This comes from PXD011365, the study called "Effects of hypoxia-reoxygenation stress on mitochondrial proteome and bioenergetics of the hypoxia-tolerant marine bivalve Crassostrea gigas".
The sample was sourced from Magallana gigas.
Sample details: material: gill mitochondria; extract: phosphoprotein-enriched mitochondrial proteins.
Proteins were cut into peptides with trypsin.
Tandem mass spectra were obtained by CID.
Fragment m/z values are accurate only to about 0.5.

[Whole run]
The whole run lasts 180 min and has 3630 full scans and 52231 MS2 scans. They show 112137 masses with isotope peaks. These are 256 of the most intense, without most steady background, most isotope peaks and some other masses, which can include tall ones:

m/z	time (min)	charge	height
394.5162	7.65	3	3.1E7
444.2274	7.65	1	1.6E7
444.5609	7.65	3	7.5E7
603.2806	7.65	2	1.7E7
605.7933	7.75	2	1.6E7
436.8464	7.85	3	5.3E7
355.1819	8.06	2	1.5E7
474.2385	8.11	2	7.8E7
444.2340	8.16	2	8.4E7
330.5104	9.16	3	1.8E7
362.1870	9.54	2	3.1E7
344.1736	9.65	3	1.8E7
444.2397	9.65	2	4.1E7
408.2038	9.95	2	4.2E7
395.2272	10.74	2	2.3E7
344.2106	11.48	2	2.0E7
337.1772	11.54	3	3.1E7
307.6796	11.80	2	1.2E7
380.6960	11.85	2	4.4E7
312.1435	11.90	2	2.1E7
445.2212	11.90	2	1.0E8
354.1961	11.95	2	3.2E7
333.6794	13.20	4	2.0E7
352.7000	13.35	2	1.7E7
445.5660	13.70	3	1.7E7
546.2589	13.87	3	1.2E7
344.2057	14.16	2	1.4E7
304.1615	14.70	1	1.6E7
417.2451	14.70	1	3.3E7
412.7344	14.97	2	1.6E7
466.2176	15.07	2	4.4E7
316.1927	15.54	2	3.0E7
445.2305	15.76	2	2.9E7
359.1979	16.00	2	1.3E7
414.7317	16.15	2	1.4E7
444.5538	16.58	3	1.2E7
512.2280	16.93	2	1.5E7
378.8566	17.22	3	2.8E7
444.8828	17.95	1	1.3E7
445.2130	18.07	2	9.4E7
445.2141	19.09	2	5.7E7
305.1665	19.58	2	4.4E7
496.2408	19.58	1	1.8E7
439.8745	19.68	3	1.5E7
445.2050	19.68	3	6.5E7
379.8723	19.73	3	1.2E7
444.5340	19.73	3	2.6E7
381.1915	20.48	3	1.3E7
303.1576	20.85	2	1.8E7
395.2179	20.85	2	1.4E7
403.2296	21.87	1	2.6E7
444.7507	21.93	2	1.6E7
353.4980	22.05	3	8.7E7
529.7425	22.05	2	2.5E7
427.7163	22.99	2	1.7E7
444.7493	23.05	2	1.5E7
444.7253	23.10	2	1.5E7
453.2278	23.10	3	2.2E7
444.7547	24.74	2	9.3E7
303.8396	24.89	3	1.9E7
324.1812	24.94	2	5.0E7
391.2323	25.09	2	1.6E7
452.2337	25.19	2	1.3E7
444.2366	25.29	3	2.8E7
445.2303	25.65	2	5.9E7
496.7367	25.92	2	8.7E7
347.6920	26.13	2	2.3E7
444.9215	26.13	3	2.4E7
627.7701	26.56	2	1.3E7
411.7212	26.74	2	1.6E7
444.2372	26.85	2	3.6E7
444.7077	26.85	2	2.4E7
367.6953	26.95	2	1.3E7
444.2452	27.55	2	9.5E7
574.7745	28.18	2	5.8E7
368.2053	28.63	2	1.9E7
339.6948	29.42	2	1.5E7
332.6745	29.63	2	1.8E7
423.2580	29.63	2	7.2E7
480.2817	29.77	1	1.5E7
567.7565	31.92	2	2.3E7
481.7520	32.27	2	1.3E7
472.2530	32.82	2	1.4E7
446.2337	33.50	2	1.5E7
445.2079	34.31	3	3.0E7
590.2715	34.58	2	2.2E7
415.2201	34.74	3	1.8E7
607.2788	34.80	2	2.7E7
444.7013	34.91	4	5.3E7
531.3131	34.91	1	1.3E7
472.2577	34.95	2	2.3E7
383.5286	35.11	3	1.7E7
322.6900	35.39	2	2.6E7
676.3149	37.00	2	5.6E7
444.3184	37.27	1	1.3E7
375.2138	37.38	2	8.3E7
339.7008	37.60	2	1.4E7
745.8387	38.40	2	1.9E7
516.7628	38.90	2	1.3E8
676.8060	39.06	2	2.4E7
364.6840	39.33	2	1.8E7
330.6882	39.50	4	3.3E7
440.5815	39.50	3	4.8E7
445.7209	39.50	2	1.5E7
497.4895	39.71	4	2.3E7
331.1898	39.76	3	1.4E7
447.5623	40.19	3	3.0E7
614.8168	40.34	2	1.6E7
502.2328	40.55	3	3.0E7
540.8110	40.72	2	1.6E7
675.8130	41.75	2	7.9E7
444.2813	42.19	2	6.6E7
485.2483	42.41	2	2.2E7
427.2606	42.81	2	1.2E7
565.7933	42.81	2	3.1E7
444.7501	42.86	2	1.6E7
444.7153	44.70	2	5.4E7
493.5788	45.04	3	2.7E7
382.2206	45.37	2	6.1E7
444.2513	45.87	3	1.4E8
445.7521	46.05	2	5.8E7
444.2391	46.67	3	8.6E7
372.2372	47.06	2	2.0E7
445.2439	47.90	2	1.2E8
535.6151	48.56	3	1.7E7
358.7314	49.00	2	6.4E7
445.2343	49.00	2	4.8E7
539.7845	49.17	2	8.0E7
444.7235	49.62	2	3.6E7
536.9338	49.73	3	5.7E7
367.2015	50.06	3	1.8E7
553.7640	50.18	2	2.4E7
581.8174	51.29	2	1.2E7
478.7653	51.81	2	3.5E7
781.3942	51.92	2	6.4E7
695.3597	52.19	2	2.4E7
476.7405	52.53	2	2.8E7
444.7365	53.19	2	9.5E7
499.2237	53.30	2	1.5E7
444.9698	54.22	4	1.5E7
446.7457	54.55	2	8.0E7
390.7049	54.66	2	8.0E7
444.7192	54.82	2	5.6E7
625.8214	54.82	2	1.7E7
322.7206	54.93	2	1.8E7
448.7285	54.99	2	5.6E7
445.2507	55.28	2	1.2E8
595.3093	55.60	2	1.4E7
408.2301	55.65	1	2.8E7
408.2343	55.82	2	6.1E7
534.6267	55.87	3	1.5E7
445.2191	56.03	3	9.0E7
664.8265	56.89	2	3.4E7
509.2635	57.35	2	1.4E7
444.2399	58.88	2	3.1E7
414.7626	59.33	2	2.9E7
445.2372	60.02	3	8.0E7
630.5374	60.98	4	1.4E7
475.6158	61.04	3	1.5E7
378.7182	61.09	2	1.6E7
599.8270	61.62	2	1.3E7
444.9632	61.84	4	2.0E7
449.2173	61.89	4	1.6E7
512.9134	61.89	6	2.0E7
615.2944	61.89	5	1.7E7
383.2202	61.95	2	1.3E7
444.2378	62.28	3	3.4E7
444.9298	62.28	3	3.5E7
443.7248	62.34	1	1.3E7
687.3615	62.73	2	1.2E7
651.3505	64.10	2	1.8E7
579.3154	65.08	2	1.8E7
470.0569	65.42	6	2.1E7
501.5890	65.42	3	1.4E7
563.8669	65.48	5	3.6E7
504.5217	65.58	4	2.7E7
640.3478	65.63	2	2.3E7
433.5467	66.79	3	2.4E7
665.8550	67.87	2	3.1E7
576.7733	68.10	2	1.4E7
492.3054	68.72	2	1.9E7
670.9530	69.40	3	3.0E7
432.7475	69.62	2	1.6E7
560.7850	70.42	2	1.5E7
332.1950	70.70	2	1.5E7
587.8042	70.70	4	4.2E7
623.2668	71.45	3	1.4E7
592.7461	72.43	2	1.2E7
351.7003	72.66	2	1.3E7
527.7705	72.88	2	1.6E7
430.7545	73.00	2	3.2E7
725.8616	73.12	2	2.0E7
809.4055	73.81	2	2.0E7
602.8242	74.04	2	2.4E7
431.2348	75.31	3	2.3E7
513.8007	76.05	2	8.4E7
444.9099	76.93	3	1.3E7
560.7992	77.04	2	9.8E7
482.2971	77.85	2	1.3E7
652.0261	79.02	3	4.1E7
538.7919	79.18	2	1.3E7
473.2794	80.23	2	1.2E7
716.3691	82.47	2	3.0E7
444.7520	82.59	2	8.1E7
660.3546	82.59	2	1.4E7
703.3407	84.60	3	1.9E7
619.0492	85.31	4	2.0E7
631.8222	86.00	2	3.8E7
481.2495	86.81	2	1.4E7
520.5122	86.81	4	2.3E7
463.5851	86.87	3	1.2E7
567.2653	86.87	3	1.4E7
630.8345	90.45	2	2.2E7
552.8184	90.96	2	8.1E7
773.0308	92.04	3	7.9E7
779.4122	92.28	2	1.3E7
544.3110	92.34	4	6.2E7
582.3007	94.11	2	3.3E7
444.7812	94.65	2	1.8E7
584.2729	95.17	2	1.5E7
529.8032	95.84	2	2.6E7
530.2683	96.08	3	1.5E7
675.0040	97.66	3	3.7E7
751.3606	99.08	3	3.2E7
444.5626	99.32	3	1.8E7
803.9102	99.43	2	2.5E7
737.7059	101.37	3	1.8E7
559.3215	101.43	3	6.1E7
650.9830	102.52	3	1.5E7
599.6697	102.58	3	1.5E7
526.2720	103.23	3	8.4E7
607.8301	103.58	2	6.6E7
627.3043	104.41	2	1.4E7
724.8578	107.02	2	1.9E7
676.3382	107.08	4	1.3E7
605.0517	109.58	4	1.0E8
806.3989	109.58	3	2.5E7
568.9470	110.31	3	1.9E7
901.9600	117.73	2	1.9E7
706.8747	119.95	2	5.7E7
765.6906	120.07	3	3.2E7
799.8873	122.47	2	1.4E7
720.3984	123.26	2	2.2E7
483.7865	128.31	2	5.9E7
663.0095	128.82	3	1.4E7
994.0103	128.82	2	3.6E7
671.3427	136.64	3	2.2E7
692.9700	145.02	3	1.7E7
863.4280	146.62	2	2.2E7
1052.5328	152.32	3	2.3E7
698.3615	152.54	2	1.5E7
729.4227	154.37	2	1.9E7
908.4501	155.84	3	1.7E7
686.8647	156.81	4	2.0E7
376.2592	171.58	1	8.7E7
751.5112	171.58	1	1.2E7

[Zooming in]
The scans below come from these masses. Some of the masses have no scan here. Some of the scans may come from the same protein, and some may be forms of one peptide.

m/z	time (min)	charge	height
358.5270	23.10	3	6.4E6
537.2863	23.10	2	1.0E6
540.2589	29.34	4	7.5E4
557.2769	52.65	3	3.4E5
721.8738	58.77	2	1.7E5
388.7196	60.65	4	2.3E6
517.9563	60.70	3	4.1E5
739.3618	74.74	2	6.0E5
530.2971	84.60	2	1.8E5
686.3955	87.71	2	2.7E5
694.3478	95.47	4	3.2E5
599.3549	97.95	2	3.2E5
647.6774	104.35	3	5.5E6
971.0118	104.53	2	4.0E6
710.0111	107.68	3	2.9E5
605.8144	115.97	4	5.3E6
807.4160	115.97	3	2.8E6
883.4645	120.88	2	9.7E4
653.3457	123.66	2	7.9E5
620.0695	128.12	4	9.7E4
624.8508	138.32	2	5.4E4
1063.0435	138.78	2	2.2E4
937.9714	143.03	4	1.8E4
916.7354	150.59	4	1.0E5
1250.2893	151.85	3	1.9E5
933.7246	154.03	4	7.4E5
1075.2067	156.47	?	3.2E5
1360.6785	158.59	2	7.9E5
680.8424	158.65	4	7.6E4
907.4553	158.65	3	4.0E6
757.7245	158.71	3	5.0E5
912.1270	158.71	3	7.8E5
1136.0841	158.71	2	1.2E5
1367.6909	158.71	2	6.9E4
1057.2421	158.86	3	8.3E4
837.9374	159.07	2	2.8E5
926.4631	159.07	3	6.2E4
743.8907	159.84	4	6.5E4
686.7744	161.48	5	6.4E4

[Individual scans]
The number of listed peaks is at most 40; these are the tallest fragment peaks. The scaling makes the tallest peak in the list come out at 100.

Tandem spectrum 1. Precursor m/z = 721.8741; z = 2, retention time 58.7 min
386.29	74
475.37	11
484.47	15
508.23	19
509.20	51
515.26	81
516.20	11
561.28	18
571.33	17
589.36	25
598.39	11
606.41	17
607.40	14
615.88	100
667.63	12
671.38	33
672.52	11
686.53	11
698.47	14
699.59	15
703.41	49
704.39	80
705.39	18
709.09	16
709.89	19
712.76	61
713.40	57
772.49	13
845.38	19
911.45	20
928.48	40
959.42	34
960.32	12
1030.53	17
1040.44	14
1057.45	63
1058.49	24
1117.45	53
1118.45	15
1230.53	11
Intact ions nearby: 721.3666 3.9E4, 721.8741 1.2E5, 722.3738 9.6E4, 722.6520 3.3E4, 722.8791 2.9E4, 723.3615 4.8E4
Assignment: IVISANC(+71.04)GVEPNR (prob. 90%)
From: Acyl-CoA synthetase short-chain family member 3, mitochondrial (A0A8W8N0W1, Magallana gigas)
Assigned peaks:
386.29: y3+ +PNR
515.26: y4+ +E
671.38: y6+ +GV
845.38: y7+ +C(+71.04)
959.42: y8+ +N
1030.53: y9+ +A
1117.45: y10+ +S
1230.53: y11+ +I
615.88: y11++
598.39: b6+
772.49: b7+ +C(+71.04)
928.48: b9+ +GV
1057.45: b10+ +E
911.45: b9-NH3+
1040.44: b10-NH3+
712.76: prec-H2O++
516.20: y4+ 13C
672.52: y6+ 13C
960.32: y8+ 13C
1058.49: b10+ 13C
1118.45: y10+ 13C

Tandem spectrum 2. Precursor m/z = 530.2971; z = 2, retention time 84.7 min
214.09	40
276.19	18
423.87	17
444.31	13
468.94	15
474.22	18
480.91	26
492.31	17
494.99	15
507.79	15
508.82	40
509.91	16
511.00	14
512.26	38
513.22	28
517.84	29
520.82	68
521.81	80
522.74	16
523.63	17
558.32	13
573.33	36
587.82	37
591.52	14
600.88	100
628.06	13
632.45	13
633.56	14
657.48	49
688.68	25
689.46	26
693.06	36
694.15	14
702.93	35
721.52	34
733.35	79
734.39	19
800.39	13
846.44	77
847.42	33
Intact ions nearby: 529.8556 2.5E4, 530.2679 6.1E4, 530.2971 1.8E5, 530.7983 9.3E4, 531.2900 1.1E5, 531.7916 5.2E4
Assignment: VNIC(+57.02)EALLK (prob. 99%)
From: Poly [ADP-ribose] polymerase 1 (CGI_10003625, K1PJS7, Magallana gigas)
Assigned peaks:
444.31: y4+
573.33: y5+ +E
733.35: y6+ +C(+57.02)
846.44: y7+ +I
423.87: y7++
480.91: y8++ +N
214.09: b2+ +VN
800.39: b7+
734.39: y6+ 13C
847.42: y7+ 13C

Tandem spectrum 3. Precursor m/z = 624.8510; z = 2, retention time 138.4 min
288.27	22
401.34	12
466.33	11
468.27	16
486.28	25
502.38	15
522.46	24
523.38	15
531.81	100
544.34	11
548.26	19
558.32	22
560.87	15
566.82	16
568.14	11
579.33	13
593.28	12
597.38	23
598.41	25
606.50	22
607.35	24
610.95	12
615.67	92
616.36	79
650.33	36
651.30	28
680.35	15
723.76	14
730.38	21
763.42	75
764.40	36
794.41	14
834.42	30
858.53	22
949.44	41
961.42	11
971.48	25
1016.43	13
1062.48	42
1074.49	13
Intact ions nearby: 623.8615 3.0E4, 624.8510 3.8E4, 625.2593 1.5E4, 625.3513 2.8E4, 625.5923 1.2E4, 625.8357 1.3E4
Assignment: SVLDAFNTIIR (prob. 99%)
From: Mitoferrin-1 (CGI_10007145, K1Q693, Magallana gigas)
Assigned peaks:
288.27: y2+ +IR
401.34: y3+ +I
502.38: y4+ +T
616.36: y5+ +N
763.42: y6+ +F
834.42: y7+ +A
949.44: y8+ +D
1062.48: y9+ +L
531.81: y9++
486.28: b5+
961.42: b9+
1074.49: b10+ +I
468.27: b5-H2O+
730.38: b7-NH3+
615.67: prec-H2O++
764.40: y6+ 13C

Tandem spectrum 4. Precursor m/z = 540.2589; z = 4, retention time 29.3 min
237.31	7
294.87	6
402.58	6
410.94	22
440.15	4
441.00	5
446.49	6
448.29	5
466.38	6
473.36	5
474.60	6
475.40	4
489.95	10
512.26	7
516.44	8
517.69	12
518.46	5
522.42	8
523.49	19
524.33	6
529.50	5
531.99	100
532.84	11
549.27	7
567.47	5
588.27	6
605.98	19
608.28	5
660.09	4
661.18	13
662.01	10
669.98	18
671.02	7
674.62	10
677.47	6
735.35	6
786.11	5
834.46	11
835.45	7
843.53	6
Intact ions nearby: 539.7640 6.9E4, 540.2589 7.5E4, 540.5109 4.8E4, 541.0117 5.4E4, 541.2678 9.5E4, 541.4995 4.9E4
Assignment: HLKDNPDQMTSSSEDGIKR (prob. 99%)
From: Uncharacterized protein (A0A8W8IL47, Magallana gigas)
Assigned peaks:
473.36: y4+
588.27: y5+ +D
489.95: y9++
605.98: y11++ +MT
669.98: y12++ +Q
517.69: y14+++ +PD
674.62: y18+++
608.28: b5+
410.94: b7++ +PD
843.53: b15++
834.46: b15-H2O++
661.18: y12-H2O++ or y12-NH3++

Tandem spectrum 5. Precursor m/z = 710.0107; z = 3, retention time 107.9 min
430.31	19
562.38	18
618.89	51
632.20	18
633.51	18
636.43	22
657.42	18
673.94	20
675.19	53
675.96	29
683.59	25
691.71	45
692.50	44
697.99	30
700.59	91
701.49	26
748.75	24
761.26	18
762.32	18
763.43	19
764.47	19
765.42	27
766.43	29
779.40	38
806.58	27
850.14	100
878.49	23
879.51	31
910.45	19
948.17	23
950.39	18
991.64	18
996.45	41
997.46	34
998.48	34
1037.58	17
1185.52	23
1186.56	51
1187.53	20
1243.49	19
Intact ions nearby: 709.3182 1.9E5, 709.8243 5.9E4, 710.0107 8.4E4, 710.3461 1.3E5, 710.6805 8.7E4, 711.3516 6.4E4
Assignment: HVDEGN(+0.98)GDQVAIIFDSPVSK (prob. 70%); HVDEGNGDQ(+0.98)VAIIFDSPVSK (prob. 5%)
Too few site-determining ions to place the modification firmly.
From: Acyl-CoA synthetase short-chain family member 3, mitochondrial (A0A8W8N0W1, Magallana gigas), if the peptide is right
Assigned peaks for the leading candidate:
430.31: y4+
632.20: y6+ +DS
779.40: y7+ +F
996.45: y19++
562.38: b11++
618.89: b12++ +I
675.19: b13++ +I
748.75: b14++ +F
806.58: b15++ +D
850.14: b16++ +S
948.17: b18++ +PV
991.64: b19++ +S

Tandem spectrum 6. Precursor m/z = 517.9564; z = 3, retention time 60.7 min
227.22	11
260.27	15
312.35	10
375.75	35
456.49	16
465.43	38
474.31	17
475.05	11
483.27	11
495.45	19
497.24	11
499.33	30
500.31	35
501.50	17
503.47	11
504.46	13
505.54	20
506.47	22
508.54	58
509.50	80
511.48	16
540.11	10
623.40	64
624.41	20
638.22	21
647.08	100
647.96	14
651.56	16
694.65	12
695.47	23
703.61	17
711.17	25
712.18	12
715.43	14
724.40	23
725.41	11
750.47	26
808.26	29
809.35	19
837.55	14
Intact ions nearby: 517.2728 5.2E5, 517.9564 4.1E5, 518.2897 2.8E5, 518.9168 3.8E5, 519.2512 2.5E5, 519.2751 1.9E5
Assignment: MKDVLQITPHEIK (prob. 99%)
From: NAD-dependent epimerase/dehydratase domain-containing protein (A0A8W8IFN0, Magallana gigas)
Assigned peaks:
623.40: y5+
312.35: y5++
724.40: y6+ +T
837.55: y7+ +I
483.27: y8++ +Q
540.11: y9++ +L
711.17: y12++ +KDV
474.31: b4+
715.43: b6+ +LQ
465.43: b8++ +IT
703.61: b12++
694.65: b12-H2O++
260.27: y2+ or b2+
647.08: y11++ or b11++
624.41: y5+ 13C
725.41: y6+ 13C

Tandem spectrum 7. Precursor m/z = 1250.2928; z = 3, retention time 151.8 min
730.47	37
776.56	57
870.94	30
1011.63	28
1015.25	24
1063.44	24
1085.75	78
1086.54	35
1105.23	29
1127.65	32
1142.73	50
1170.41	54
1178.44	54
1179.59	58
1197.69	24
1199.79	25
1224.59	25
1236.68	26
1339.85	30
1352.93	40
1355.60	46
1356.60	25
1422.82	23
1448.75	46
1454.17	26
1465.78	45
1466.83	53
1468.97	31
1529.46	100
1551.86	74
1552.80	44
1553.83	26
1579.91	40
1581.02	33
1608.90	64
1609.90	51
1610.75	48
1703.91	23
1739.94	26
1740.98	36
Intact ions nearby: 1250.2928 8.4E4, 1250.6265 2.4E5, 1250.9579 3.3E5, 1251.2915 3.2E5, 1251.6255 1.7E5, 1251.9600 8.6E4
Assignment: ELPDEDKIELAVINPAYVMGPVIN(+0.98)GSM(+15.99)STSSEVVK (prob. 80%)
From: NAD-dependent epimerase/dehydratase domain-containing protein (A0A8W8IFN0, Magallana gigas), if the peptide is right
Assigned peaks:
1127.65: y11+
1355.60: y13+ +IN(+0.98)
1551.86: y15+ +PV
776.56: y15++
1608.90: y16+ +G
1739.94: y17+ +M
1085.75: y21++
1142.73: y22++ +N
1352.93: b12+
1465.78: b13+ +I
1579.91: b14+ +N
1197.69: b22++
1224.59: y12-H2O+
1236.68: b11-NH3+
1356.60: y13+ 13C
1552.80: y15+ 13C
1581.02: b14+ 13C
1609.90: y16+ 13C

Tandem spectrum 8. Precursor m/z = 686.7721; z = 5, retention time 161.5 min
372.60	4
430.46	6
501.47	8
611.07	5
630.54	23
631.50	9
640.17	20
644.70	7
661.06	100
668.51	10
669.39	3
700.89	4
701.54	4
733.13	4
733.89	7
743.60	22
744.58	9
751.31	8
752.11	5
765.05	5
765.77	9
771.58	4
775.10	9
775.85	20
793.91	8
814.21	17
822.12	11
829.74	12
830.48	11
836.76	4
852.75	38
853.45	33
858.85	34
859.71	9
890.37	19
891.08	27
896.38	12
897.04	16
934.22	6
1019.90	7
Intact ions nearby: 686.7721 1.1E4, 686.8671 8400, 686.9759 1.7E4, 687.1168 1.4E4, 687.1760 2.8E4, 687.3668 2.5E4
Assignment: M(+15.99)KDVLQITPHEIKDTLIEMAYSLIEAGLIK selected as M+1 (prob. 50%); MKDVLQ(+0.98)ITPHEIKDTLIEM(+15.99)AYSLIEAGLIK (prob. 15%); M(+15.99)KDVLQ(+0.98)ITPHEIKDTLIEMAYSLIEAGLIK (prob. 15%)
From: NAD-dependent epimerase/dehydratase domain-containing protein (A0A8W8IFN0, Magallana gigas), if the peptide is right
Assigned peaks for the leading candidate:
430.46: y4+
501.47: y5+ +A
630.54: y6+ +E
743.60: y7+ +I
372.60: y7++
829.74: b21+++
858.85: b22+++ +S
896.38: b23+++ +L
631.50: y6+ 13C
744.58: y7+ 13C

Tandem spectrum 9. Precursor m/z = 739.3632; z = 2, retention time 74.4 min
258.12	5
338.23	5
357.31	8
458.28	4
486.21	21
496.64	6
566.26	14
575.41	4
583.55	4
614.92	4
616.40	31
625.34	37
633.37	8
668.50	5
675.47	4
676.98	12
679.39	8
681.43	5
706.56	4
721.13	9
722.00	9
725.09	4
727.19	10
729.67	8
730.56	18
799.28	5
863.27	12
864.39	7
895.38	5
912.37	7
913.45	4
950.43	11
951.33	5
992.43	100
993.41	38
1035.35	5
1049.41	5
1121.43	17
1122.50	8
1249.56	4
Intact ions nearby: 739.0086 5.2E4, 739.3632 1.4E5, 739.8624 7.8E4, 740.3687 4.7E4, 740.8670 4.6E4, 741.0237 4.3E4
Assignment: VEQEPSEIDLYR (prob. 99%)
From: Transmembrane protein 143 (A0A8W8JR26, Magallana gigas)
Assigned peaks:
338.23: y2+ +YR
679.39: y5+ +IDL
992.43: y8+ +PSE
496.64: y8++
1121.43: y9+ +E
1249.56: y10+ +Q
625.34: y10++
357.31: b3+ +VEQ
486.21: b4+ +E
799.28: b7+ +PSE
912.37: b8+ +I
616.40: y10-H2O++
458.28: a4+
566.26: y4+ or b5-NH3+
730.56: prec-H2O++
913.45: b8+ 13C
993.41: y8+ 13C

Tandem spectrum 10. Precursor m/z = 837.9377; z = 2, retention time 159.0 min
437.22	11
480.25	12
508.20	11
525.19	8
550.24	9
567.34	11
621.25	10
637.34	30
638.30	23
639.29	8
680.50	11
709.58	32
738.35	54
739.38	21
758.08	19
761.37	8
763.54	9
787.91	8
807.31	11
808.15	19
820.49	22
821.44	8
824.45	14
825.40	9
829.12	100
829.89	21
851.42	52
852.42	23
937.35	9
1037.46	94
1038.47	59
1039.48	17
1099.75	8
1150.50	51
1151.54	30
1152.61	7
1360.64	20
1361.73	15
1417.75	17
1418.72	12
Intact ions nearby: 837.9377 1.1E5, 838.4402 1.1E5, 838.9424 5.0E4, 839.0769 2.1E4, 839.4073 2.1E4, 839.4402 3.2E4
Assignment: C(+57.02)PGPILWLTSLFDR (prob. 99%)
From: NAD-dependent epimerase/dehydratase domain-containing protein (A0A8W8IFN0, Magallana gigas)
Assigned peaks:
437.22: y3+ +FDR
550.24: y4+ +L
637.34: y5+ +S
738.35: y6+ +T
851.42: y7+ +L
1037.46: y8+ +W
1150.50: y9+ +L
1360.64: y11+ +PI
1417.75: y12+ +G
709.58: y12++
758.08: y13++ +P
525.19: b5+
638.30: b6+ +L
824.45: b7+ +W
937.35: b8+ +L
508.20: b5-NH3+
621.25: b6-NH3+
829.12: prec-H2O++
639.29: b6+ 13C
739.38: y6+ 13C
825.40: b7+ 13C
852.42: y7+ 13C
1151.54: y9+ 13C
1361.73: y11+ 13C
1418.72: y12+ 13C

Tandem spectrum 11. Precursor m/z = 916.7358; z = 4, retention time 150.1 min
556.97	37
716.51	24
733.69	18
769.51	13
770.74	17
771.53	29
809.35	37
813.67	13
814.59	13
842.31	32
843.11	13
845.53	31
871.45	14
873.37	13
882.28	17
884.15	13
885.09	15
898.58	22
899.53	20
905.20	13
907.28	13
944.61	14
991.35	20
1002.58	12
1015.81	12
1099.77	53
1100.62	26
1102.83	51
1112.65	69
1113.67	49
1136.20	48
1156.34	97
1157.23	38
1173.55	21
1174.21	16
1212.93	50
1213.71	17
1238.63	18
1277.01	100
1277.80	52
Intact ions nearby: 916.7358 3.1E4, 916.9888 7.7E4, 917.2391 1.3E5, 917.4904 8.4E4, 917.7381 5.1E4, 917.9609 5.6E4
Assignment: (+57.02)-YVIHVASPFPTQTPKEESELIQPAVEGTQAVLK (prob. 25%); YVIH(+57.02)VASPFPTQTPKEESELIQPAVEGTQAVLK (prob. 15%)
Too few site-determining ions to place the modification firmly.
From: NAD-dependent epimerase/dehydratase domain-containing protein (A0A8W8IFN0, Magallana gigas), if the peptide is right
Assigned peaks for the leading candidate:
716.51: y7+
845.53: y8+ +E
944.61: y9+ +V
1015.81: y10+ +A
1112.65: y11+ +P
556.97: y11++
842.31: y16++
991.35: b17++
1099.77: b19++ +SE
1156.34: b20++ +L
1212.93: b21++ +I
1277.01: b22++ +Q
884.15: b23+++ +P
1102.83: b30+++
1173.55: b32+++ +VL
1113.67: y11+ 13C

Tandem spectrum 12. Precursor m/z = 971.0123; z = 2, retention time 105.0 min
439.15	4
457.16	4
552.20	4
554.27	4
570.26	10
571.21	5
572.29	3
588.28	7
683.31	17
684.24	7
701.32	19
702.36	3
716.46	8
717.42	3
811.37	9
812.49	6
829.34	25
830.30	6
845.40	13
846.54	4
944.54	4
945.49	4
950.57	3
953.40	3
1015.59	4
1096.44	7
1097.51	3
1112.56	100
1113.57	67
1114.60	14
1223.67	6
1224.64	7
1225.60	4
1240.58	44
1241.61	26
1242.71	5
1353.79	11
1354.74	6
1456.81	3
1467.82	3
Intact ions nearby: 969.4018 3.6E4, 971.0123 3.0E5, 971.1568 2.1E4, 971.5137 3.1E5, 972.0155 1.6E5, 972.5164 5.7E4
Assignment: EESELIQPAVEGTQAVLK (prob. 90%)
From: NAD-dependent epimerase/dehydratase domain-containing protein (A0A8W8IFN0, Magallana gigas)
Assigned peaks:
716.46: y7+
845.40: y8+ +E
944.54: y9+ +V
1015.59: y10+ +A
1112.56: y11+ +P
1240.58: y12+ +Q
1353.79: y13+ +I
588.28: b5+
701.32: b6+ +I
829.34: b7+ +Q
1096.44: b10+ +PAV
1225.60: b11+ +E
1223.67: y12-NH3+
457.16: b4-H2O+
570.26: b5-H2O+
683.31: b6-H2O+
811.37: b7-H2O+
702.36: b6+ 13C
717.42: y7+ 13C
812.49: b7-H2O+ 13C
830.30: b7+ 13C
846.54: y8+ 13C
1097.51: b10+ 13C
1113.57: y11+ 13C
1241.61: y12+ 13C
1354.74: y13+ 13C

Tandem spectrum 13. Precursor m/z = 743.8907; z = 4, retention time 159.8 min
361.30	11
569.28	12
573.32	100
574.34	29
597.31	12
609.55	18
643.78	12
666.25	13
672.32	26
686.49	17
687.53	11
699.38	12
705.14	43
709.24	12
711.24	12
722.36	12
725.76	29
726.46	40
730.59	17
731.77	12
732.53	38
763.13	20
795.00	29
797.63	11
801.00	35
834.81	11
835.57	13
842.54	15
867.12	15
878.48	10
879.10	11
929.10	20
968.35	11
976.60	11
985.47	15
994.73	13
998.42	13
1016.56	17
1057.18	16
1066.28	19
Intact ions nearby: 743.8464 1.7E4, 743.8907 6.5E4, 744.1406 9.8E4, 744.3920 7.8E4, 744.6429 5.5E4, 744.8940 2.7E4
Assignment: LSTGAIEEAIMTSEDIAEVAVVGIPDTLK (prob. 90%)
From: Acyl-CoA synthetase short-chain family member 3, mitochondrial (A0A8W8N0W1, Magallana gigas)
Assigned peaks:
361.30: y3+ +TLK
573.32: y5+ +PD
686.49: y6+ +I
842.54: y8+ +VG
834.81: y16++
878.48: y17++ +S
929.10: y18++ +T
994.73: y19++ +M
672.32: b7+
985.47: b10+ +EAI
867.12: b17++
1016.56: b20++ +EVA
1066.28: b21++ +V
1057.18: b21-H2O++
574.34: y5+ 13C

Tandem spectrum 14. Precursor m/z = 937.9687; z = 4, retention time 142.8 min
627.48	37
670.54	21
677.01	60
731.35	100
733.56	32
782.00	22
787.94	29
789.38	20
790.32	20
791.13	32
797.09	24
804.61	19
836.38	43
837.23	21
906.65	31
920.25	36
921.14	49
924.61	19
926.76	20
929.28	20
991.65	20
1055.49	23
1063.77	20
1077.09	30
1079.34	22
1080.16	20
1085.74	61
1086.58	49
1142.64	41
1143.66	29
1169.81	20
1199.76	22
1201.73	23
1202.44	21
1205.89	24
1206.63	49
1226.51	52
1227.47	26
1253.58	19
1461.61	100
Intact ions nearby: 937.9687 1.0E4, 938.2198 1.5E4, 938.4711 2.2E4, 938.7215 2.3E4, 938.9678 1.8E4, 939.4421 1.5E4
Assignment: ELPDEDKIELAVINPAYVM(+15.99)GPVIN(+0.98)GSMSTSSEVVK (prob. 75%)
From: NAD-dependent epimerase/dehydratase domain-containing protein (A0A8W8IFN0, Magallana gigas), if the peptide is right
Assigned peaks:
836.38: y8+
1226.51: y12+
670.54: y13++ +I
797.09: y16++ +GPV
920.25: y18++ +VM(+15.99)
1085.74: y21++ +PAY
1142.64: y22++ +N
1461.61: y28++
1169.81: y33+++
1253.58: b11+
627.48: b11++
677.01: b12++ +V
733.56: b13++ +I
790.32: b14++ +N
1079.34: b19++
1205.89: b22++ +GPV
837.23: y8+ 13C
1227.47: y12+ 13C

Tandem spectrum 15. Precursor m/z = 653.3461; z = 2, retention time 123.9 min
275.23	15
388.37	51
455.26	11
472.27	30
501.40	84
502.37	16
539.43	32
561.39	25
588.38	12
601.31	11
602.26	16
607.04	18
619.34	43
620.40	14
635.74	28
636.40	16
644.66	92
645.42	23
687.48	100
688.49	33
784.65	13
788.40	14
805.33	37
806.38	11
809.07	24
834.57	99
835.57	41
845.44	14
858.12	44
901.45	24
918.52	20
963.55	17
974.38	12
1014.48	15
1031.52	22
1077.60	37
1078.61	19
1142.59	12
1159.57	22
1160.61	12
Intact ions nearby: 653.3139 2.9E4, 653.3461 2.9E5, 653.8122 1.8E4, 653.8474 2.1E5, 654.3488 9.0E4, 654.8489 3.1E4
Assignment: LDNEFWLLQK (prob. 99%)
From: Transmembrane protein 143 (A0A8W8JR26, Magallana gigas)
Assigned peaks:
275.23: y2+ +QK
388.37: y3+ +L
501.40: y4+ +L
687.48: y5+ +W
834.57: y6+ +F
963.55: y7+ +E
1077.60: y8+ +N
539.43: y8++
472.27: b4+
619.34: b5+ +F
805.33: b6+ +W
918.52: b7+ +L
1031.52: b8+ +L
1159.57: b9+ +Q
455.26: b4-NH3+
601.31: b5-H2O+
602.26: b5-NH3+
788.40: b6-NH3+
901.45: b7-NH3+
1014.48: b8-NH3+
1142.59: b9-NH3+
644.66: prec-H2O++
502.37: y4+ 13C
620.40: b5+ 13C
688.49: y5+ 13C
806.38: b6+ 13C
835.57: y6+ 13C
1078.61: y8+ 13C
1160.61: b9+ 13C

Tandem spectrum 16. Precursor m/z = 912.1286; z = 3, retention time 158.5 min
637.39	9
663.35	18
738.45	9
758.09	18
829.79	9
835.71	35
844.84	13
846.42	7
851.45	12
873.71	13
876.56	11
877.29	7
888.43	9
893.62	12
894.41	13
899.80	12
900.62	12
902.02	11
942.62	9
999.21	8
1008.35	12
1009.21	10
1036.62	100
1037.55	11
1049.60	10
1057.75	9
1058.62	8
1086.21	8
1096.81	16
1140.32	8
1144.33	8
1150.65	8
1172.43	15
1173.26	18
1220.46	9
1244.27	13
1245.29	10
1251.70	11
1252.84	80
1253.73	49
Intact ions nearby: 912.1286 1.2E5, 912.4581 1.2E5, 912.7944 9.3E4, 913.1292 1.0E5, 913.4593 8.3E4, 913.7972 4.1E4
Assignment: TQGYNVPTANC(+71.04)PGPILWLTSLFDR (prob. 40%)
From: NAD-dependent epimerase/dehydratase domain-containing protein (A0A8W8IFN0, Magallana gigas), if the peptide is right
Assigned peaks:
637.39: y5+
738.45: y6+ +T
851.45: y7+ +L
1150.65: y9+ +LW
758.09: y13++
844.84: y14++ +C(+71.04)
902.02: y15++ +N
1036.62: y18++ +PTA
1086.21: y19++ +V
1252.84: y22++ +GYN
663.35: b6+
1220.46: b11+
942.62: b17++
999.21: b18++ +L
1049.60: b19++ +T

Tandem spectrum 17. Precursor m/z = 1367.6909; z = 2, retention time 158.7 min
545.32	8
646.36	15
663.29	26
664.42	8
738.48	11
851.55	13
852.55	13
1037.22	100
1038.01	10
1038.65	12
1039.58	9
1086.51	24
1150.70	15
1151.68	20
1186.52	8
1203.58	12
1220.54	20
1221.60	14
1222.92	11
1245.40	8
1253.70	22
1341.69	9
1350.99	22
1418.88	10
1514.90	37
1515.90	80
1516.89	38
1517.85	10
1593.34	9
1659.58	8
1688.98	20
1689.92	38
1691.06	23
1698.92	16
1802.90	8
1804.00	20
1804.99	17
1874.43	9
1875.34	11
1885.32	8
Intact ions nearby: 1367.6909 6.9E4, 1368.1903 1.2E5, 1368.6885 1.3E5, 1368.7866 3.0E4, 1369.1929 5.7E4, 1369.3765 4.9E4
Assignment: TQGYNVPTANC(+71.04)PGPILWLTSLFDR (prob. 40%)
From: NAD-dependent epimerase/dehydratase domain-containing protein (A0A8W8IFN0, Magallana gigas), if the peptide is right
Assigned peaks:
738.48: y6+
851.55: y7+ +L
1150.70: y9+ +LW
1514.90: y13+
1688.98: y14+ +C(+71.04)
1802.90: y15+ +N
663.29: b6+
1220.54: b11+
646.36: b6-NH3+
1203.58: b11-NH3+
664.42: b6+ 13C
1221.60: b11+ 13C

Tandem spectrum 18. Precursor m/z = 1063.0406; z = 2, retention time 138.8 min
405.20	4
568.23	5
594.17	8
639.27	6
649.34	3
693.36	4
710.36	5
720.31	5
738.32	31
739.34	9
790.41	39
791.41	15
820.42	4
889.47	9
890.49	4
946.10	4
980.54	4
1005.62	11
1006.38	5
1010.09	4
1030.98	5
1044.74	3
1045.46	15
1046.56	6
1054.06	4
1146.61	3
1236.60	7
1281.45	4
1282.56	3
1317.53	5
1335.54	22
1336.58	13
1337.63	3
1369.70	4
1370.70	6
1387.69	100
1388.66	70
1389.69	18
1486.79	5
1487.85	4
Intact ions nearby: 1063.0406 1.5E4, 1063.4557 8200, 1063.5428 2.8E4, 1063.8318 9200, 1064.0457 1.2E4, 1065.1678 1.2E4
Assignment: YAFADAVPSGTGVVPVWNFK (prob. 99%)
From: Egal-1 winged helix domain-containing protein (CGI_10015984, K1R391, Magallana gigas)
Assigned peaks:
594.17: y4+
693.36: y5+ +V
790.41: y6+ +P
889.47: y7+ +V
1045.46: y9+ +GV
1146.61: y10+ +T
1387.69: y13+ +PSG
1486.79: y14+ +V
946.10: y18++
568.23: b5+
639.27: b6+ +A
738.32: b7+ +V
1236.60: b13+
1335.54: b14+ +V
1369.70: y13-H2O+
1370.70: y13-NH3+
720.31: b7-H2O+
1317.53: b14-H2O+
710.36: a7+
1054.06: prec-H2O++
739.34: b7+ 13C
791.41: y6+ 13C
890.49: y7+ 13C
1046.56: y9+ 13C
1336.58: b14+ 13C
1388.66: y13+ 13C
1487.85: y14+ 13C

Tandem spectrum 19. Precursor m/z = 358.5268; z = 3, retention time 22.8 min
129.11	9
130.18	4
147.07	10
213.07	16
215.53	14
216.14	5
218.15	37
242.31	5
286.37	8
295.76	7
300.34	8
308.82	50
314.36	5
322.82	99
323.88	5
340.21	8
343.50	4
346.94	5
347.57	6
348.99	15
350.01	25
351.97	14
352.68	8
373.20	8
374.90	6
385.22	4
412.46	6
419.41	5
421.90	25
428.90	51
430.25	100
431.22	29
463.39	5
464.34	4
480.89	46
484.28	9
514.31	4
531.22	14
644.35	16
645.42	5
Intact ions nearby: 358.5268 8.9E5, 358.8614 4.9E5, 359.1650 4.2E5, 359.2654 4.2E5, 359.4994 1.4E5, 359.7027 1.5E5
Assignment: LKELC(+57.02)PDAK (prob. 99%)
From: NAD-dependent epimerase/dehydratase domain-containing protein (A0A8W8IFN0, Magallana gigas)
Assigned peaks:
147.07: y1+ +K
218.15: y2+ +A
430.25: y4+ +PD
215.53: y4++
295.76: y5++ +C(+57.02)
480.89: y8++ +KEL
242.31: b2+ +LK
484.28: b4+ +EL
644.35: b5+ +C(+57.02)
322.82: b5++
428.90: b7++ +PD
129.11: y1-H2O+
431.22: y4+ 13C
645.42: b5+ 13C

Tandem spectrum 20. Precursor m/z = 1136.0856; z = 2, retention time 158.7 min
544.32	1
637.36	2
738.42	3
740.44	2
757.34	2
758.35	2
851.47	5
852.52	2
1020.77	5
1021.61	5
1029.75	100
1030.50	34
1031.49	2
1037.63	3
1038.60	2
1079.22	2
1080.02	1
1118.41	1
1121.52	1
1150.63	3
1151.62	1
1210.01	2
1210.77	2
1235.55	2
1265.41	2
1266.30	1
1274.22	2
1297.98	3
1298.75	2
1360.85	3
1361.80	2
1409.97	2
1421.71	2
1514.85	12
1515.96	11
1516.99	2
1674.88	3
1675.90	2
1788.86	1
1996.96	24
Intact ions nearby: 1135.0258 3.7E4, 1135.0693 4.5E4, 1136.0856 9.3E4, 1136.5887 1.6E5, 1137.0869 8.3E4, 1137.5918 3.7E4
Relative to scan 10, the neutral mass is about 596.30 Da heavier. Shared peaks include that scan's y5+, y6+, y7+, y8+, y9+ and y11+. Shifted by that mass: scan 10's b5+ to 1121.52 (b11+ here).
Assignment: NVPTANC(+57.02)PGPILWLTSLFDR (prob. 99%)
From: NAD-dependent epimerase/dehydratase domain-containing protein (A0A8W8IFN0, Magallana gigas)
Assigned peaks:
637.36: y5+
738.42: y6+ +T
851.47: y7+ +L
1037.63: y8+ +W
1150.63: y9+ +L
1360.85: y11+ +PI
1514.85: y13+ +PG
1674.88: y14+ +C(+57.02)
1029.75: y18++
757.34: b7+
1121.52: b11+
852.52: y7+ 13C
1038.60: y8+ 13C
1151.62: y9+ 13C
1361.80: y11+ 13C
1515.96: y13+ 13C
1675.90: y14+ 13C

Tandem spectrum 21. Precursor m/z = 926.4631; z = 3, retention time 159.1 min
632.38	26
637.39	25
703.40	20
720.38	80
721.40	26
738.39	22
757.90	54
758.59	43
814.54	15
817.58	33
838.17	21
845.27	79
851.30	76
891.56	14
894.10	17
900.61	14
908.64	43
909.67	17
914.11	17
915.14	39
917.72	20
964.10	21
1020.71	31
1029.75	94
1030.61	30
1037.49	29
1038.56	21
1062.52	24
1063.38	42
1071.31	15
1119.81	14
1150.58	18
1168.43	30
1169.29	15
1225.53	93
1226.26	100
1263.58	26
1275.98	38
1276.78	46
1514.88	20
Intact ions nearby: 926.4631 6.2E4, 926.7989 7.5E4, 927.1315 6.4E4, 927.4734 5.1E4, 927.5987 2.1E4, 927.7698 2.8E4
Assignment: (+57.02)-TQGYNVPTANC(+57.02)PGPILWLTSLFDR (prob. 35%)
From: NAD-dependent epimerase/dehydratase domain-containing protein (A0A8W8IFN0, Magallana gigas), if the peptide is right
Assigned peaks:
637.39: y5+
738.39: y6+ +T
851.30: y7+ +L
1037.49: y8+ +W
1150.58: y9+ +L
1514.88: y13+
838.17: y14++ +C(+57.02)
1029.75: y18++
720.38: b6+
817.58: b7+ +P
1263.58: b11+
814.54: b15++
964.10: b17++ +LW
1020.71: b18++ +L
1071.31: b19++ +T
703.40: b6-NH3+
632.38: y10++ or b11++
757.90: y13++ or b14++
721.40: b6+ 13C
1038.56: y8+ 13C

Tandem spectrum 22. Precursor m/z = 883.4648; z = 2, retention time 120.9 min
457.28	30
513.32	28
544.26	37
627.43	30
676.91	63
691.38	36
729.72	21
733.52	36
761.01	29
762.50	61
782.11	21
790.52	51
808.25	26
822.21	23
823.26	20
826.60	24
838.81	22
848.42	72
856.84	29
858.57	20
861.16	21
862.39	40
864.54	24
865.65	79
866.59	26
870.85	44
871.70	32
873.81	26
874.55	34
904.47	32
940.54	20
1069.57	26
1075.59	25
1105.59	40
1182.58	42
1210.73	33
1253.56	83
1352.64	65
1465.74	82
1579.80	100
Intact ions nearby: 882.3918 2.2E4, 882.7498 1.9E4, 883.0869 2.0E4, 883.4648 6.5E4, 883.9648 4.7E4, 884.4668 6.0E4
Assignment: ELPDEDKIELAVINPA (prob. 99%)
From: NAD-dependent epimerase/dehydratase domain-containing protein (A0A8W8IFN0, Magallana gigas)
Assigned peaks:
513.32: y5+
826.60: y8+ +ELA
762.50: y14++
940.54: b8+
1069.57: b9+ +E
1253.56: b11+ +LA
627.43: b11++
1352.64: b12+ +V
676.91: b12++
1465.74: b13+ +I
733.52: b13++
1579.80: b14+ +N
790.52: b14++
1182.58: y11+ or b10+
874.55: prec-H2O++

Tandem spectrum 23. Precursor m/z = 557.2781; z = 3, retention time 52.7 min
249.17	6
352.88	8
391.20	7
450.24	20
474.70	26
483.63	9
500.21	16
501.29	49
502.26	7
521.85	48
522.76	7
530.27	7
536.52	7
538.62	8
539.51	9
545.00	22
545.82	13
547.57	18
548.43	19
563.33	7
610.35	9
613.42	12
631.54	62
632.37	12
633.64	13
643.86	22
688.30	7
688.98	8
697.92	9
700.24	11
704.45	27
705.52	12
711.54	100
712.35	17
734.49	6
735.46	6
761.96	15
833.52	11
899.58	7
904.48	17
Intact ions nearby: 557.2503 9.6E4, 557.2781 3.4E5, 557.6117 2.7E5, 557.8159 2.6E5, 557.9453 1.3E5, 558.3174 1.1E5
Assignment: M(+15.99)IMAAIGDFRSWQK (prob. 50%)
From: Uncharacterized protein (CGI_10010418, K1Q5Y8, Magallana gigas), if the peptide is right
Assigned peaks:
548.43: y4+
761.96: y13++
530.27: y4-H2O+
833.52: y6-H2O+
352.88: b7++ or y5++
483.63: y7++ or b9++
704.45: y5+ or b7+

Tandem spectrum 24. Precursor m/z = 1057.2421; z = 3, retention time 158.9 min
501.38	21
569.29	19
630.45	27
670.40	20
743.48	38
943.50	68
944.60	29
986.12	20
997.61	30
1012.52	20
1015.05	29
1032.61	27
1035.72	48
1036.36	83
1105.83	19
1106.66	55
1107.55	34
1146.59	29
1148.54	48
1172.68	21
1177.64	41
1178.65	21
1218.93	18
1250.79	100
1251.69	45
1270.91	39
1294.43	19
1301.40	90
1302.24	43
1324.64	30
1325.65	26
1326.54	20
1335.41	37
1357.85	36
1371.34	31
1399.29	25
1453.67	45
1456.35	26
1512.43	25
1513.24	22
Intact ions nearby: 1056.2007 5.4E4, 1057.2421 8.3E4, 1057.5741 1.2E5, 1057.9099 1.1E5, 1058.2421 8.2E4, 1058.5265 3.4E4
Assignment: DVLQITPHEIKDTLIEM(+15.99)AYSLIEAGLIK (prob. 99%)
From: NAD-dependent epimerase/dehydratase domain-containing protein (A0A8W8IFN0, Magallana gigas)
Assigned peaks:
501.38: y5+
630.45: y6+ +E
743.48: y7+ +I
943.50: y9+ +SL
1106.66: y10+ +Y
1177.64: y11+ +A
1324.64: y12+ +M(+15.99)
1453.67: y13+ +E
1012.52: y18++
1250.79: y22++
1301.40: y23++ +T
1357.85: y24++ +I
986.12: y26+++ +LQ
569.29: b5+
670.40: b6+ +T
1146.59: b10+
1032.61: b18++
1270.91: b22++
1335.41: b23++ +E
1399.29: b25++ +AG
1512.43: b27++ +LI
1148.54: b20-H2O++
944.60: y9+ 13C
1107.55: y10+ 13C
1178.65: y11+ 13C
1325.65: y12+ 13C

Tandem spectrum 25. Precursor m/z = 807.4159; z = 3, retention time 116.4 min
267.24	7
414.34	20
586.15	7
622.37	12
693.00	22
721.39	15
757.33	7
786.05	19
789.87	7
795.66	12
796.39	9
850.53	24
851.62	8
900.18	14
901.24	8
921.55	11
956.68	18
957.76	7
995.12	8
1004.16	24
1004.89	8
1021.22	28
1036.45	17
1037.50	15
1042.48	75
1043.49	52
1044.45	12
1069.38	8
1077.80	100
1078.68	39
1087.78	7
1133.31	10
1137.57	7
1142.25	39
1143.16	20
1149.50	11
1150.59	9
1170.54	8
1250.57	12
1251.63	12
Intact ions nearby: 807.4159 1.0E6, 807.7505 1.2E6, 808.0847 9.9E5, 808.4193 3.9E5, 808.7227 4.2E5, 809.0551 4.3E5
Assignment: HELELVEADLTKPESWEPAVK (prob. 99%)
From: NAD-dependent epimerase/dehydratase domain-containing protein (A0A8W8IFN0, Magallana gigas)
Assigned peaks:
414.34: y4+
1042.48: y9+
1170.54: y10+ +K
586.15: y10++
693.00: y12++ +LT
786.05: y14++ +AD
900.18: y16++ +VE
956.68: y17++ +L
1021.22: y18++ +E
1077.80: y19++ +L
1142.25: y20++ +E
267.24: b2+ +HE
622.37: b5+ +LEL
721.39: b6+ +V
921.55: b8+ +EA
1036.45: b9+ +D
1149.50: b10+ +L
1250.57: b11+ +T
1004.16: b17++
1137.57: b20++ +PAV
1133.31: y20-H2O++
995.12: b17-H2O++
850.53: b7+ or y15++
1043.49: y9+ 13C
1150.59: b10+ 13C

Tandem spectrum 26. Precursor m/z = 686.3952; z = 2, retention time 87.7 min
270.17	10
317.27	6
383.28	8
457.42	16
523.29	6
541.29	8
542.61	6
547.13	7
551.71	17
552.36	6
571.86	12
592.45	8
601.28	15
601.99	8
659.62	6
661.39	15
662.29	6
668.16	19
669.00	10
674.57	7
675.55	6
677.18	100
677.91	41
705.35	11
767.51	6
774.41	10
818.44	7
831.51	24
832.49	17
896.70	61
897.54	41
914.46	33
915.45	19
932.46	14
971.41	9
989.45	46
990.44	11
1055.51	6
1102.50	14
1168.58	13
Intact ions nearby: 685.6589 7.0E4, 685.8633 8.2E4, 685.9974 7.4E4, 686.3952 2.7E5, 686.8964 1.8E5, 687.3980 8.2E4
Assignment: GIVIGTGLNTEIGK (prob. 99%)
From: Calcium-transporting ATPase (A0A8W8KGA5, Magallana gigas)
Assigned peaks:
317.27: y3+ +IGK
547.13: y5+ +TE
661.39: y6+ +N
774.41: y7+ +L
831.51: y8+ +G
932.46: y9+ +T
989.45: y10+ +G
1102.50: y11+ +I
551.71: y11++
601.28: y12++ +V
270.17: b3+ +GIV
383.28: b4+ +I
541.29: b6+ +GT
1055.51: b11+
1168.58: b12+ +I
914.46: y9-H2O+
971.41: y10-H2O+
592.45: y12-H2O++
523.29: b6-H2O+
677.18: prec-H2O++
662.29: y6+ 13C
832.49: y8+ 13C
990.44: y10+ 13C

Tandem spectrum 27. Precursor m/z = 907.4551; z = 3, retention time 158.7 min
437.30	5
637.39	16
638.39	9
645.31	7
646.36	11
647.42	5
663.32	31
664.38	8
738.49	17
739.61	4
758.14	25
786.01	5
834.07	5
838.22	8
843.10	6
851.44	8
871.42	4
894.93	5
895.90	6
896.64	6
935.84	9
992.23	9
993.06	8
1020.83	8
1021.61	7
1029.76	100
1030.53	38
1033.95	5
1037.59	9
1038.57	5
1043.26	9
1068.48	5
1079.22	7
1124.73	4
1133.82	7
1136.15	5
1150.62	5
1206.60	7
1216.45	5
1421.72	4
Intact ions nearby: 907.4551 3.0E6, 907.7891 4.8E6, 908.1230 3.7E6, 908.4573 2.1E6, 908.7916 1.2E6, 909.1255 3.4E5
Against scan 20, this peptide measures about 449.19 Da heavier. Recurring here: that scan's y5+, y6+, y7+, y8+, y9+ and y18++. Shifted by that mass: that scan's b7+ to 1206.60 (b11+ here).
Assignment: TQGYNVPTANC(+57.02)PGPILWLTSLFDR (prob. 99%)
From: NAD-dependent epimerase/dehydratase domain-containing protein (A0A8W8IFN0, Magallana gigas)
Assigned peaks:
437.30: y3+ +FDR
637.39: y5+ +SL
738.49: y6+ +T
851.44: y7+ +L
1037.59: y8+ +W
1150.62: y9+ +L
758.14: y13++
838.22: y14++ +C(+57.02)
894.93: y15++ +N
1029.76: y18++ +PTA
1079.22: y19++ +V
1136.15: y20++ +N
663.32: b6+
1206.60: b11+
786.01: b15++
935.84: b17++ +LW
992.23: b18++ +L
1216.45: b22++
1020.83: y18-H2O++
645.31: b6-H2O+
646.36: b6-NH3+
647.42: b6-NH3+ 13C
664.38: b6+ 13C
739.61: y6+ 13C
1038.57: y8+ 13C

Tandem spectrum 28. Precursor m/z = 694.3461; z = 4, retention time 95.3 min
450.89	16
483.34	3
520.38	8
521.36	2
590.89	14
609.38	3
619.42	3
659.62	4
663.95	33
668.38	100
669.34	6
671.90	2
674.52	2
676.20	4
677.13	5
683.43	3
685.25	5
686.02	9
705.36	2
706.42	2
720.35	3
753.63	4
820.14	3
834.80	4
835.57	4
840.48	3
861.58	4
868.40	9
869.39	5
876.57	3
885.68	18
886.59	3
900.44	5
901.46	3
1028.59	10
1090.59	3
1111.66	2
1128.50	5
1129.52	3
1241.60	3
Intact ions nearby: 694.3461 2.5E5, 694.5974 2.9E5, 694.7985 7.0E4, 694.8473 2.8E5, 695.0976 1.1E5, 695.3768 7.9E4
Assignment: no peptide assigned

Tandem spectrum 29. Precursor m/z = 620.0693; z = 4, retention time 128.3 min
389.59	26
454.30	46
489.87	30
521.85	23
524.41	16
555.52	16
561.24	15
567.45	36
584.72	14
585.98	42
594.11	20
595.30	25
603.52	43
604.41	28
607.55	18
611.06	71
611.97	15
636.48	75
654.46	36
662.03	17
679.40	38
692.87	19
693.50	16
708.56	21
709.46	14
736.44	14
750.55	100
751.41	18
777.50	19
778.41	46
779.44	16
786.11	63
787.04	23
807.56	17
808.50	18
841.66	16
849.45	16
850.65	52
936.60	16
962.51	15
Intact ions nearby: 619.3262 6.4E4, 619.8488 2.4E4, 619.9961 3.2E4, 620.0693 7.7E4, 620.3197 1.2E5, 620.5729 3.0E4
Assignment: (+57.02)-HELELVEADLTKPESWEPAVK (prob. 30%); H(+57.02)ELELVEADLTKPESWEPAVK (prob. 5%)
Too few site-determining ions to place the modification firmly.
From: NAD-dependent epimerase/dehydratase domain-containing protein (A0A8W8IFN0, Magallana gigas), if the peptide is right
Assigned peaks for the leading candidate:
521.85: y9++
585.98: y10++ +K
636.48: y11++ +T
692.87: y12++ +L
750.55: y13++ +D
786.11: y14++ +A
524.41: y14+++
850.65: y15++ +E
567.45: y15+++
679.40: b5+
778.41: b6+ +V
454.30: b7++ +E
489.87: b8++ +A
654.46: b11++ +DLT
779.44: b6+ 13C

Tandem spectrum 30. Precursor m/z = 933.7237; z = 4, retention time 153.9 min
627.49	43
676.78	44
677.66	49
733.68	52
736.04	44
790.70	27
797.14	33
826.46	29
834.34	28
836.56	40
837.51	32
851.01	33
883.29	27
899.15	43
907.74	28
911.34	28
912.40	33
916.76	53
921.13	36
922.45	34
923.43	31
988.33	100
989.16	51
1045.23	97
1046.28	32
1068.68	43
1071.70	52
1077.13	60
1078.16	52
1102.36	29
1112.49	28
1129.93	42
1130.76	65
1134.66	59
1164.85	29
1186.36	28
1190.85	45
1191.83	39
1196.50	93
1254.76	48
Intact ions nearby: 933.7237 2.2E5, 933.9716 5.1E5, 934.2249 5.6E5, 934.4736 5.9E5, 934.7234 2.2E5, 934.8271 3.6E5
Against scan 22, the neutral mass is about 1965.95 Da heavier. Shared peaks include that scan's b11++, b13++ and b14++.
Assignment: ELPDEDKIELAVINPAYVMGPVINGSMSTSSEVVK (prob. 60%)
From: NAD-dependent epimerase/dehydratase domain-containing protein (A0A8W8IFN0, Magallana gigas), if the peptide is right
Assigned peaks:
836.56: y8+
911.34: y18++
1077.13: y21++ +PAY
1190.85: y23++ +IN
627.49: b11++
733.68: b13++ +VI
790.70: b14++ +N

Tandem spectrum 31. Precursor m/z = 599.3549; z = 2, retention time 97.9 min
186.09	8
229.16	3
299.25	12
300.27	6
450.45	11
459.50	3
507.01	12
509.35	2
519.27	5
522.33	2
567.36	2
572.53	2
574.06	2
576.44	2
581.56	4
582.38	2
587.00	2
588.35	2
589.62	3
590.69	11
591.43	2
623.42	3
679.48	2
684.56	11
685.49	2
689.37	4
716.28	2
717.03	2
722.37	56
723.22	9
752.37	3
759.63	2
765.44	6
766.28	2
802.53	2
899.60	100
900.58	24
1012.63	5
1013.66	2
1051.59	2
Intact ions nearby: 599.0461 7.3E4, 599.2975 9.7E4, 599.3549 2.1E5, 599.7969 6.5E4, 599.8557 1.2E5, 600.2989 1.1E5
Assignment: GQIPLGLC(+57.02)VLK (prob. 99%)
From: Acyl-CoA synthetase short-chain family member 3, mitochondrial (A0A8W8N0W1, Magallana gigas)
Assigned peaks:
519.27: y4+
689.37: y6+ +GL
802.53: y7+ +L
899.60: y8+ +P
450.45: y8++
1012.63: y9+ +I
507.01: y9++
186.09: b2+ +GQ
299.25: b3+ +I
509.35: b5+ +PL
679.48: b7+ +GL
1051.59: b10+ +C(+57.02)VL
590.69: prec-H2O++
900.58: y8+ 13C
1013.66: y9+ 13C

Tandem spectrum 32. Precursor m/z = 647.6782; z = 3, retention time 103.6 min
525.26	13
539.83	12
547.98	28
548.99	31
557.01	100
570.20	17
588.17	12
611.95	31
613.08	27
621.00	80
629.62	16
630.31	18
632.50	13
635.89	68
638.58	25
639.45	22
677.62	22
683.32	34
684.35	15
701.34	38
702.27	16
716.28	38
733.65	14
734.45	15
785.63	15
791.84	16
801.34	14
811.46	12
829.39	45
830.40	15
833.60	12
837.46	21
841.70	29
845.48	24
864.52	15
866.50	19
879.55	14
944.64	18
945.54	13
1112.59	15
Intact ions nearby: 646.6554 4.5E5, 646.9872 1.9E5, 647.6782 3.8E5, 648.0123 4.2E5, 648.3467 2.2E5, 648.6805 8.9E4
Same neutral mass as scan 12, at another charge. Recurring here: scan 12's b5+, b6+, b7+, y7+, y8+, y9+ and y11+.
Assignment: EESELIQPAVEGTQAVLK (prob. 90%)
From: NAD-dependent epimerase/dehydratase domain-containing protein (A0A8W8IFN0, Magallana gigas)
Assigned peaks:
716.28: y7+
845.48: y8+ +E
944.64: y9+ +V
1112.59: y11+ +PA
557.01: y11++
621.00: y12++ +Q
677.62: y13++ +I
588.17: b5+
701.34: b6+ +I
829.39: b7+ +Q
548.99: b10++ +PAV
791.84: b15++
547.98: y11-H2O++
611.95: y12-H2O++
570.20: b5-H2O+
811.46: b7-H2O+
539.83: b10-H2O++
683.32: b6-H2O+ or b13-H2O++
702.27: b6+ 13C
830.40: b7+ 13C
945.54: y9+ 13C

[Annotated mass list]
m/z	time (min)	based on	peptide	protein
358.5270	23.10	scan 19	LKELC(+57.02)PDAK	NAD-dependent epimerase/dehydratase domain-containing protein (A0A8W8IFN0)
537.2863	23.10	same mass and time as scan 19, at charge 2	LKELC(+57.02)PDAK	NAD-dependent epimerase/dehydratase domain-containing protein (A0A8W8IFN0)
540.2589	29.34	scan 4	HLKDNPDQMTSSSEDGIKR	Uncharacterized protein (A0A8W8IL47)
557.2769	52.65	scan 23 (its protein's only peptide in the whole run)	M(+15.99)IMAAIGDFRSWQK (only a guess)	Uncharacterized protein (K1Q5Y8), if the peptide is right (rests on one peptide)
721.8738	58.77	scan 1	IVISANC(+71.04)GVEPNR	Acyl-CoA synthetase short-chain family member 3, mitochondrial (A0A8W8N0W1)
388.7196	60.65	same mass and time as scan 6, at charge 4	MKDVLQITPHEIK	NAD-dependent epimerase/dehydratase domain-containing protein (A0A8W8IFN0)
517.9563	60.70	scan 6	MKDVLQITPHEIK	NAD-dependent epimerase/dehydratase domain-containing protein (A0A8W8IFN0)
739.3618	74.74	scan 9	VEQEPSEIDLYR	Transmembrane protein 143 (A0A8W8JR26)
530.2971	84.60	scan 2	VNIC(+57.02)EALLK	Poly [ADP-ribose] polymerase 1 (K1PJS7)
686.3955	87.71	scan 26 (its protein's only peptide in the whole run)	GIVIGTGLNTEIGK	Calcium-transporting ATPase (A0A8W8KGA5) (rests on one peptide)
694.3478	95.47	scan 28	no label	-
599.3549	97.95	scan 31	GQIPLGLC(+57.02)VLK	Acyl-CoA synthetase short-chain family member 3, mitochondrial (A0A8W8N0W1)
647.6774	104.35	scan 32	EESELIQPAVEGTQAVLK	NAD-dependent epimerase/dehydratase domain-containing protein (A0A8W8IFN0)
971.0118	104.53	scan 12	EESELIQPAVEGTQAVLK	NAD-dependent epimerase/dehydratase domain-containing protein (A0A8W8IFN0)
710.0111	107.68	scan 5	HVDEGN(+0.98)GDQVAIIFDSPVSK (uncertain)	Acyl-CoA synthetase short-chain family member 3, mitochondrial (A0A8W8N0W1), if the peptide is right
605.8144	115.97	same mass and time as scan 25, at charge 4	HELELVEADLTKPESWEPAVK	NAD-dependent epimerase/dehydratase domain-containing protein (A0A8W8IFN0)
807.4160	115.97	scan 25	HELELVEADLTKPESWEPAVK	NAD-dependent epimerase/dehydratase domain-containing protein (A0A8W8IFN0)
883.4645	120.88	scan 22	ELPDEDKIELAVINPA	NAD-dependent epimerase/dehydratase domain-containing protein (A0A8W8IFN0)
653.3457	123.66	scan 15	LDNEFWLLQK	Transmembrane protein 143 (A0A8W8JR26)
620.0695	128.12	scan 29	(+57.02)-HELELVEADLTKPESWEPAVK (only a guess)	NAD-dependent epimerase/dehydratase domain-containing protein (A0A8W8IFN0), if the peptide is right
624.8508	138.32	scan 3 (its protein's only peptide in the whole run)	SVLDAFNTIIR	Mitoferrin-1 (K1Q693) (rests on one peptide)
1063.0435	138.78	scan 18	YAFADAVPSGTGVVPVWNFK	Egal-1 winged helix domain-containing protein (K1R391)
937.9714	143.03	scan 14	ELPDEDKIELAVINPAYVM(+15.99)GPVIN(+0.98)GSMSTSSEVVK (uncertain)	NAD-dependent epimerase/dehydratase domain-containing protein (A0A8W8IFN0), if the peptide is right
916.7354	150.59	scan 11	(+57.02)-YVIHVASPFPTQTPKEESELIQPAVEGTQAVLK (only a guess)	NAD-dependent epimerase/dehydratase domain-containing protein (A0A8W8IFN0), if the peptide is right
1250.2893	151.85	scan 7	ELPDEDKIELAVINPAYVMGPVIN(+0.98)GSM(+15.99)STSSEVVK (uncertain)	NAD-dependent epimerase/dehydratase domain-containing protein (A0A8W8IFN0), if the peptide is right
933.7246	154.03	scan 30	ELPDEDKIELAVINPAYVMGPVINGSMSTSSEVVK (uncertain)	NAD-dependent epimerase/dehydratase domain-containing protein (A0A8W8IFN0), if the peptide is right
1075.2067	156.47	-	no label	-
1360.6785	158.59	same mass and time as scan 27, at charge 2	TQGYNVPTANC(+57.02)PGPILWLTSLFDR	NAD-dependent epimerase/dehydratase domain-containing protein (A0A8W8IFN0)
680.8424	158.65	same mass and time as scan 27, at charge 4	TQGYNVPTANC(+57.02)PGPILWLTSLFDR	NAD-dependent epimerase/dehydratase domain-containing protein (A0A8W8IFN0)
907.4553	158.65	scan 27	TQGYNVPTANC(+57.02)PGPILWLTSLFDR	NAD-dependent epimerase/dehydratase domain-containing protein (A0A8W8IFN0)
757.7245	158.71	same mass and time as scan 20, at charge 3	NVPTANC(+57.02)PGPILWLTSLFDR	NAD-dependent epimerase/dehydratase domain-containing protein (A0A8W8IFN0)
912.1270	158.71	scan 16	TQGYNVPTANC(+71.04)PGPILWLTSLFDR (only a guess)	NAD-dependent epimerase/dehydratase domain-containing protein (A0A8W8IFN0), if the peptide is right
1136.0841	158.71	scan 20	NVPTANC(+57.02)PGPILWLTSLFDR	NAD-dependent epimerase/dehydratase domain-containing protein (A0A8W8IFN0)
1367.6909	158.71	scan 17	TQGYNVPTANC(+71.04)PGPILWLTSLFDR (only a guess)	NAD-dependent epimerase/dehydratase domain-containing protein (A0A8W8IFN0), if the peptide is right
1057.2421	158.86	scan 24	DVLQITPHEIKDTLIEM(+15.99)AYSLIEAGLIK	NAD-dependent epimerase/dehydratase domain-containing protein (A0A8W8IFN0)
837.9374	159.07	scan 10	C(+57.02)PGPILWLTSLFDR	NAD-dependent epimerase/dehydratase domain-containing protein (A0A8W8IFN0)
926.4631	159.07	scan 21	(+57.02)-TQGYNVPTANC(+57.02)PGPILWLTSLFDR (only a guess)	NAD-dependent epimerase/dehydratase domain-containing protein (A0A8W8IFN0), if the peptide is right
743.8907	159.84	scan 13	LSTGAIEEAIMTSEDIAEVAVVGIPDTLK	Acyl-CoA synthetase short-chain family member 3, mitochondrial (A0A8W8N0W1)
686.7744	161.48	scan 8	M(+15.99)KDVLQITPHEIKDTLIEMAYSLIEAGLIK selected as M+1 (uncertain)	NAD-dependent epimerase/dehydratase domain-containing protein (A0A8W8IFN0), if the peptide is right

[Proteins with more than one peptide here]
- Scans 1, 13 and 31: 3 peptides of Acyl-CoA synthetase short-chain family member 3, mitochondrial (A0A8W8N0W1, Magallana gigas). These scans cover residues 201-213 and 550-589 of its 679 residues. Scan 5 may belong here too.
- Scans 6, 10, 12, 19, 20, 22, 24, 25, 27 and 32: 9 peptides of NAD-dependent epimerase/dehydratase domain-containing protein (A0A8W8IFN0, Magallana gigas). These scans cover residues 154-183, 202-219, 282-297, 379-402 and 422-451 of its 550 residues. Scans 7, 8, 11, 14, 16, 17, 21, 29 and 30 may belong here too.
- Scans 9 and 15: 2 peptides of Transmembrane protein 143 (A0A8W8JR26, Magallana gigas). These scans cover residues 73-84 and 161-170 of its 525 residues.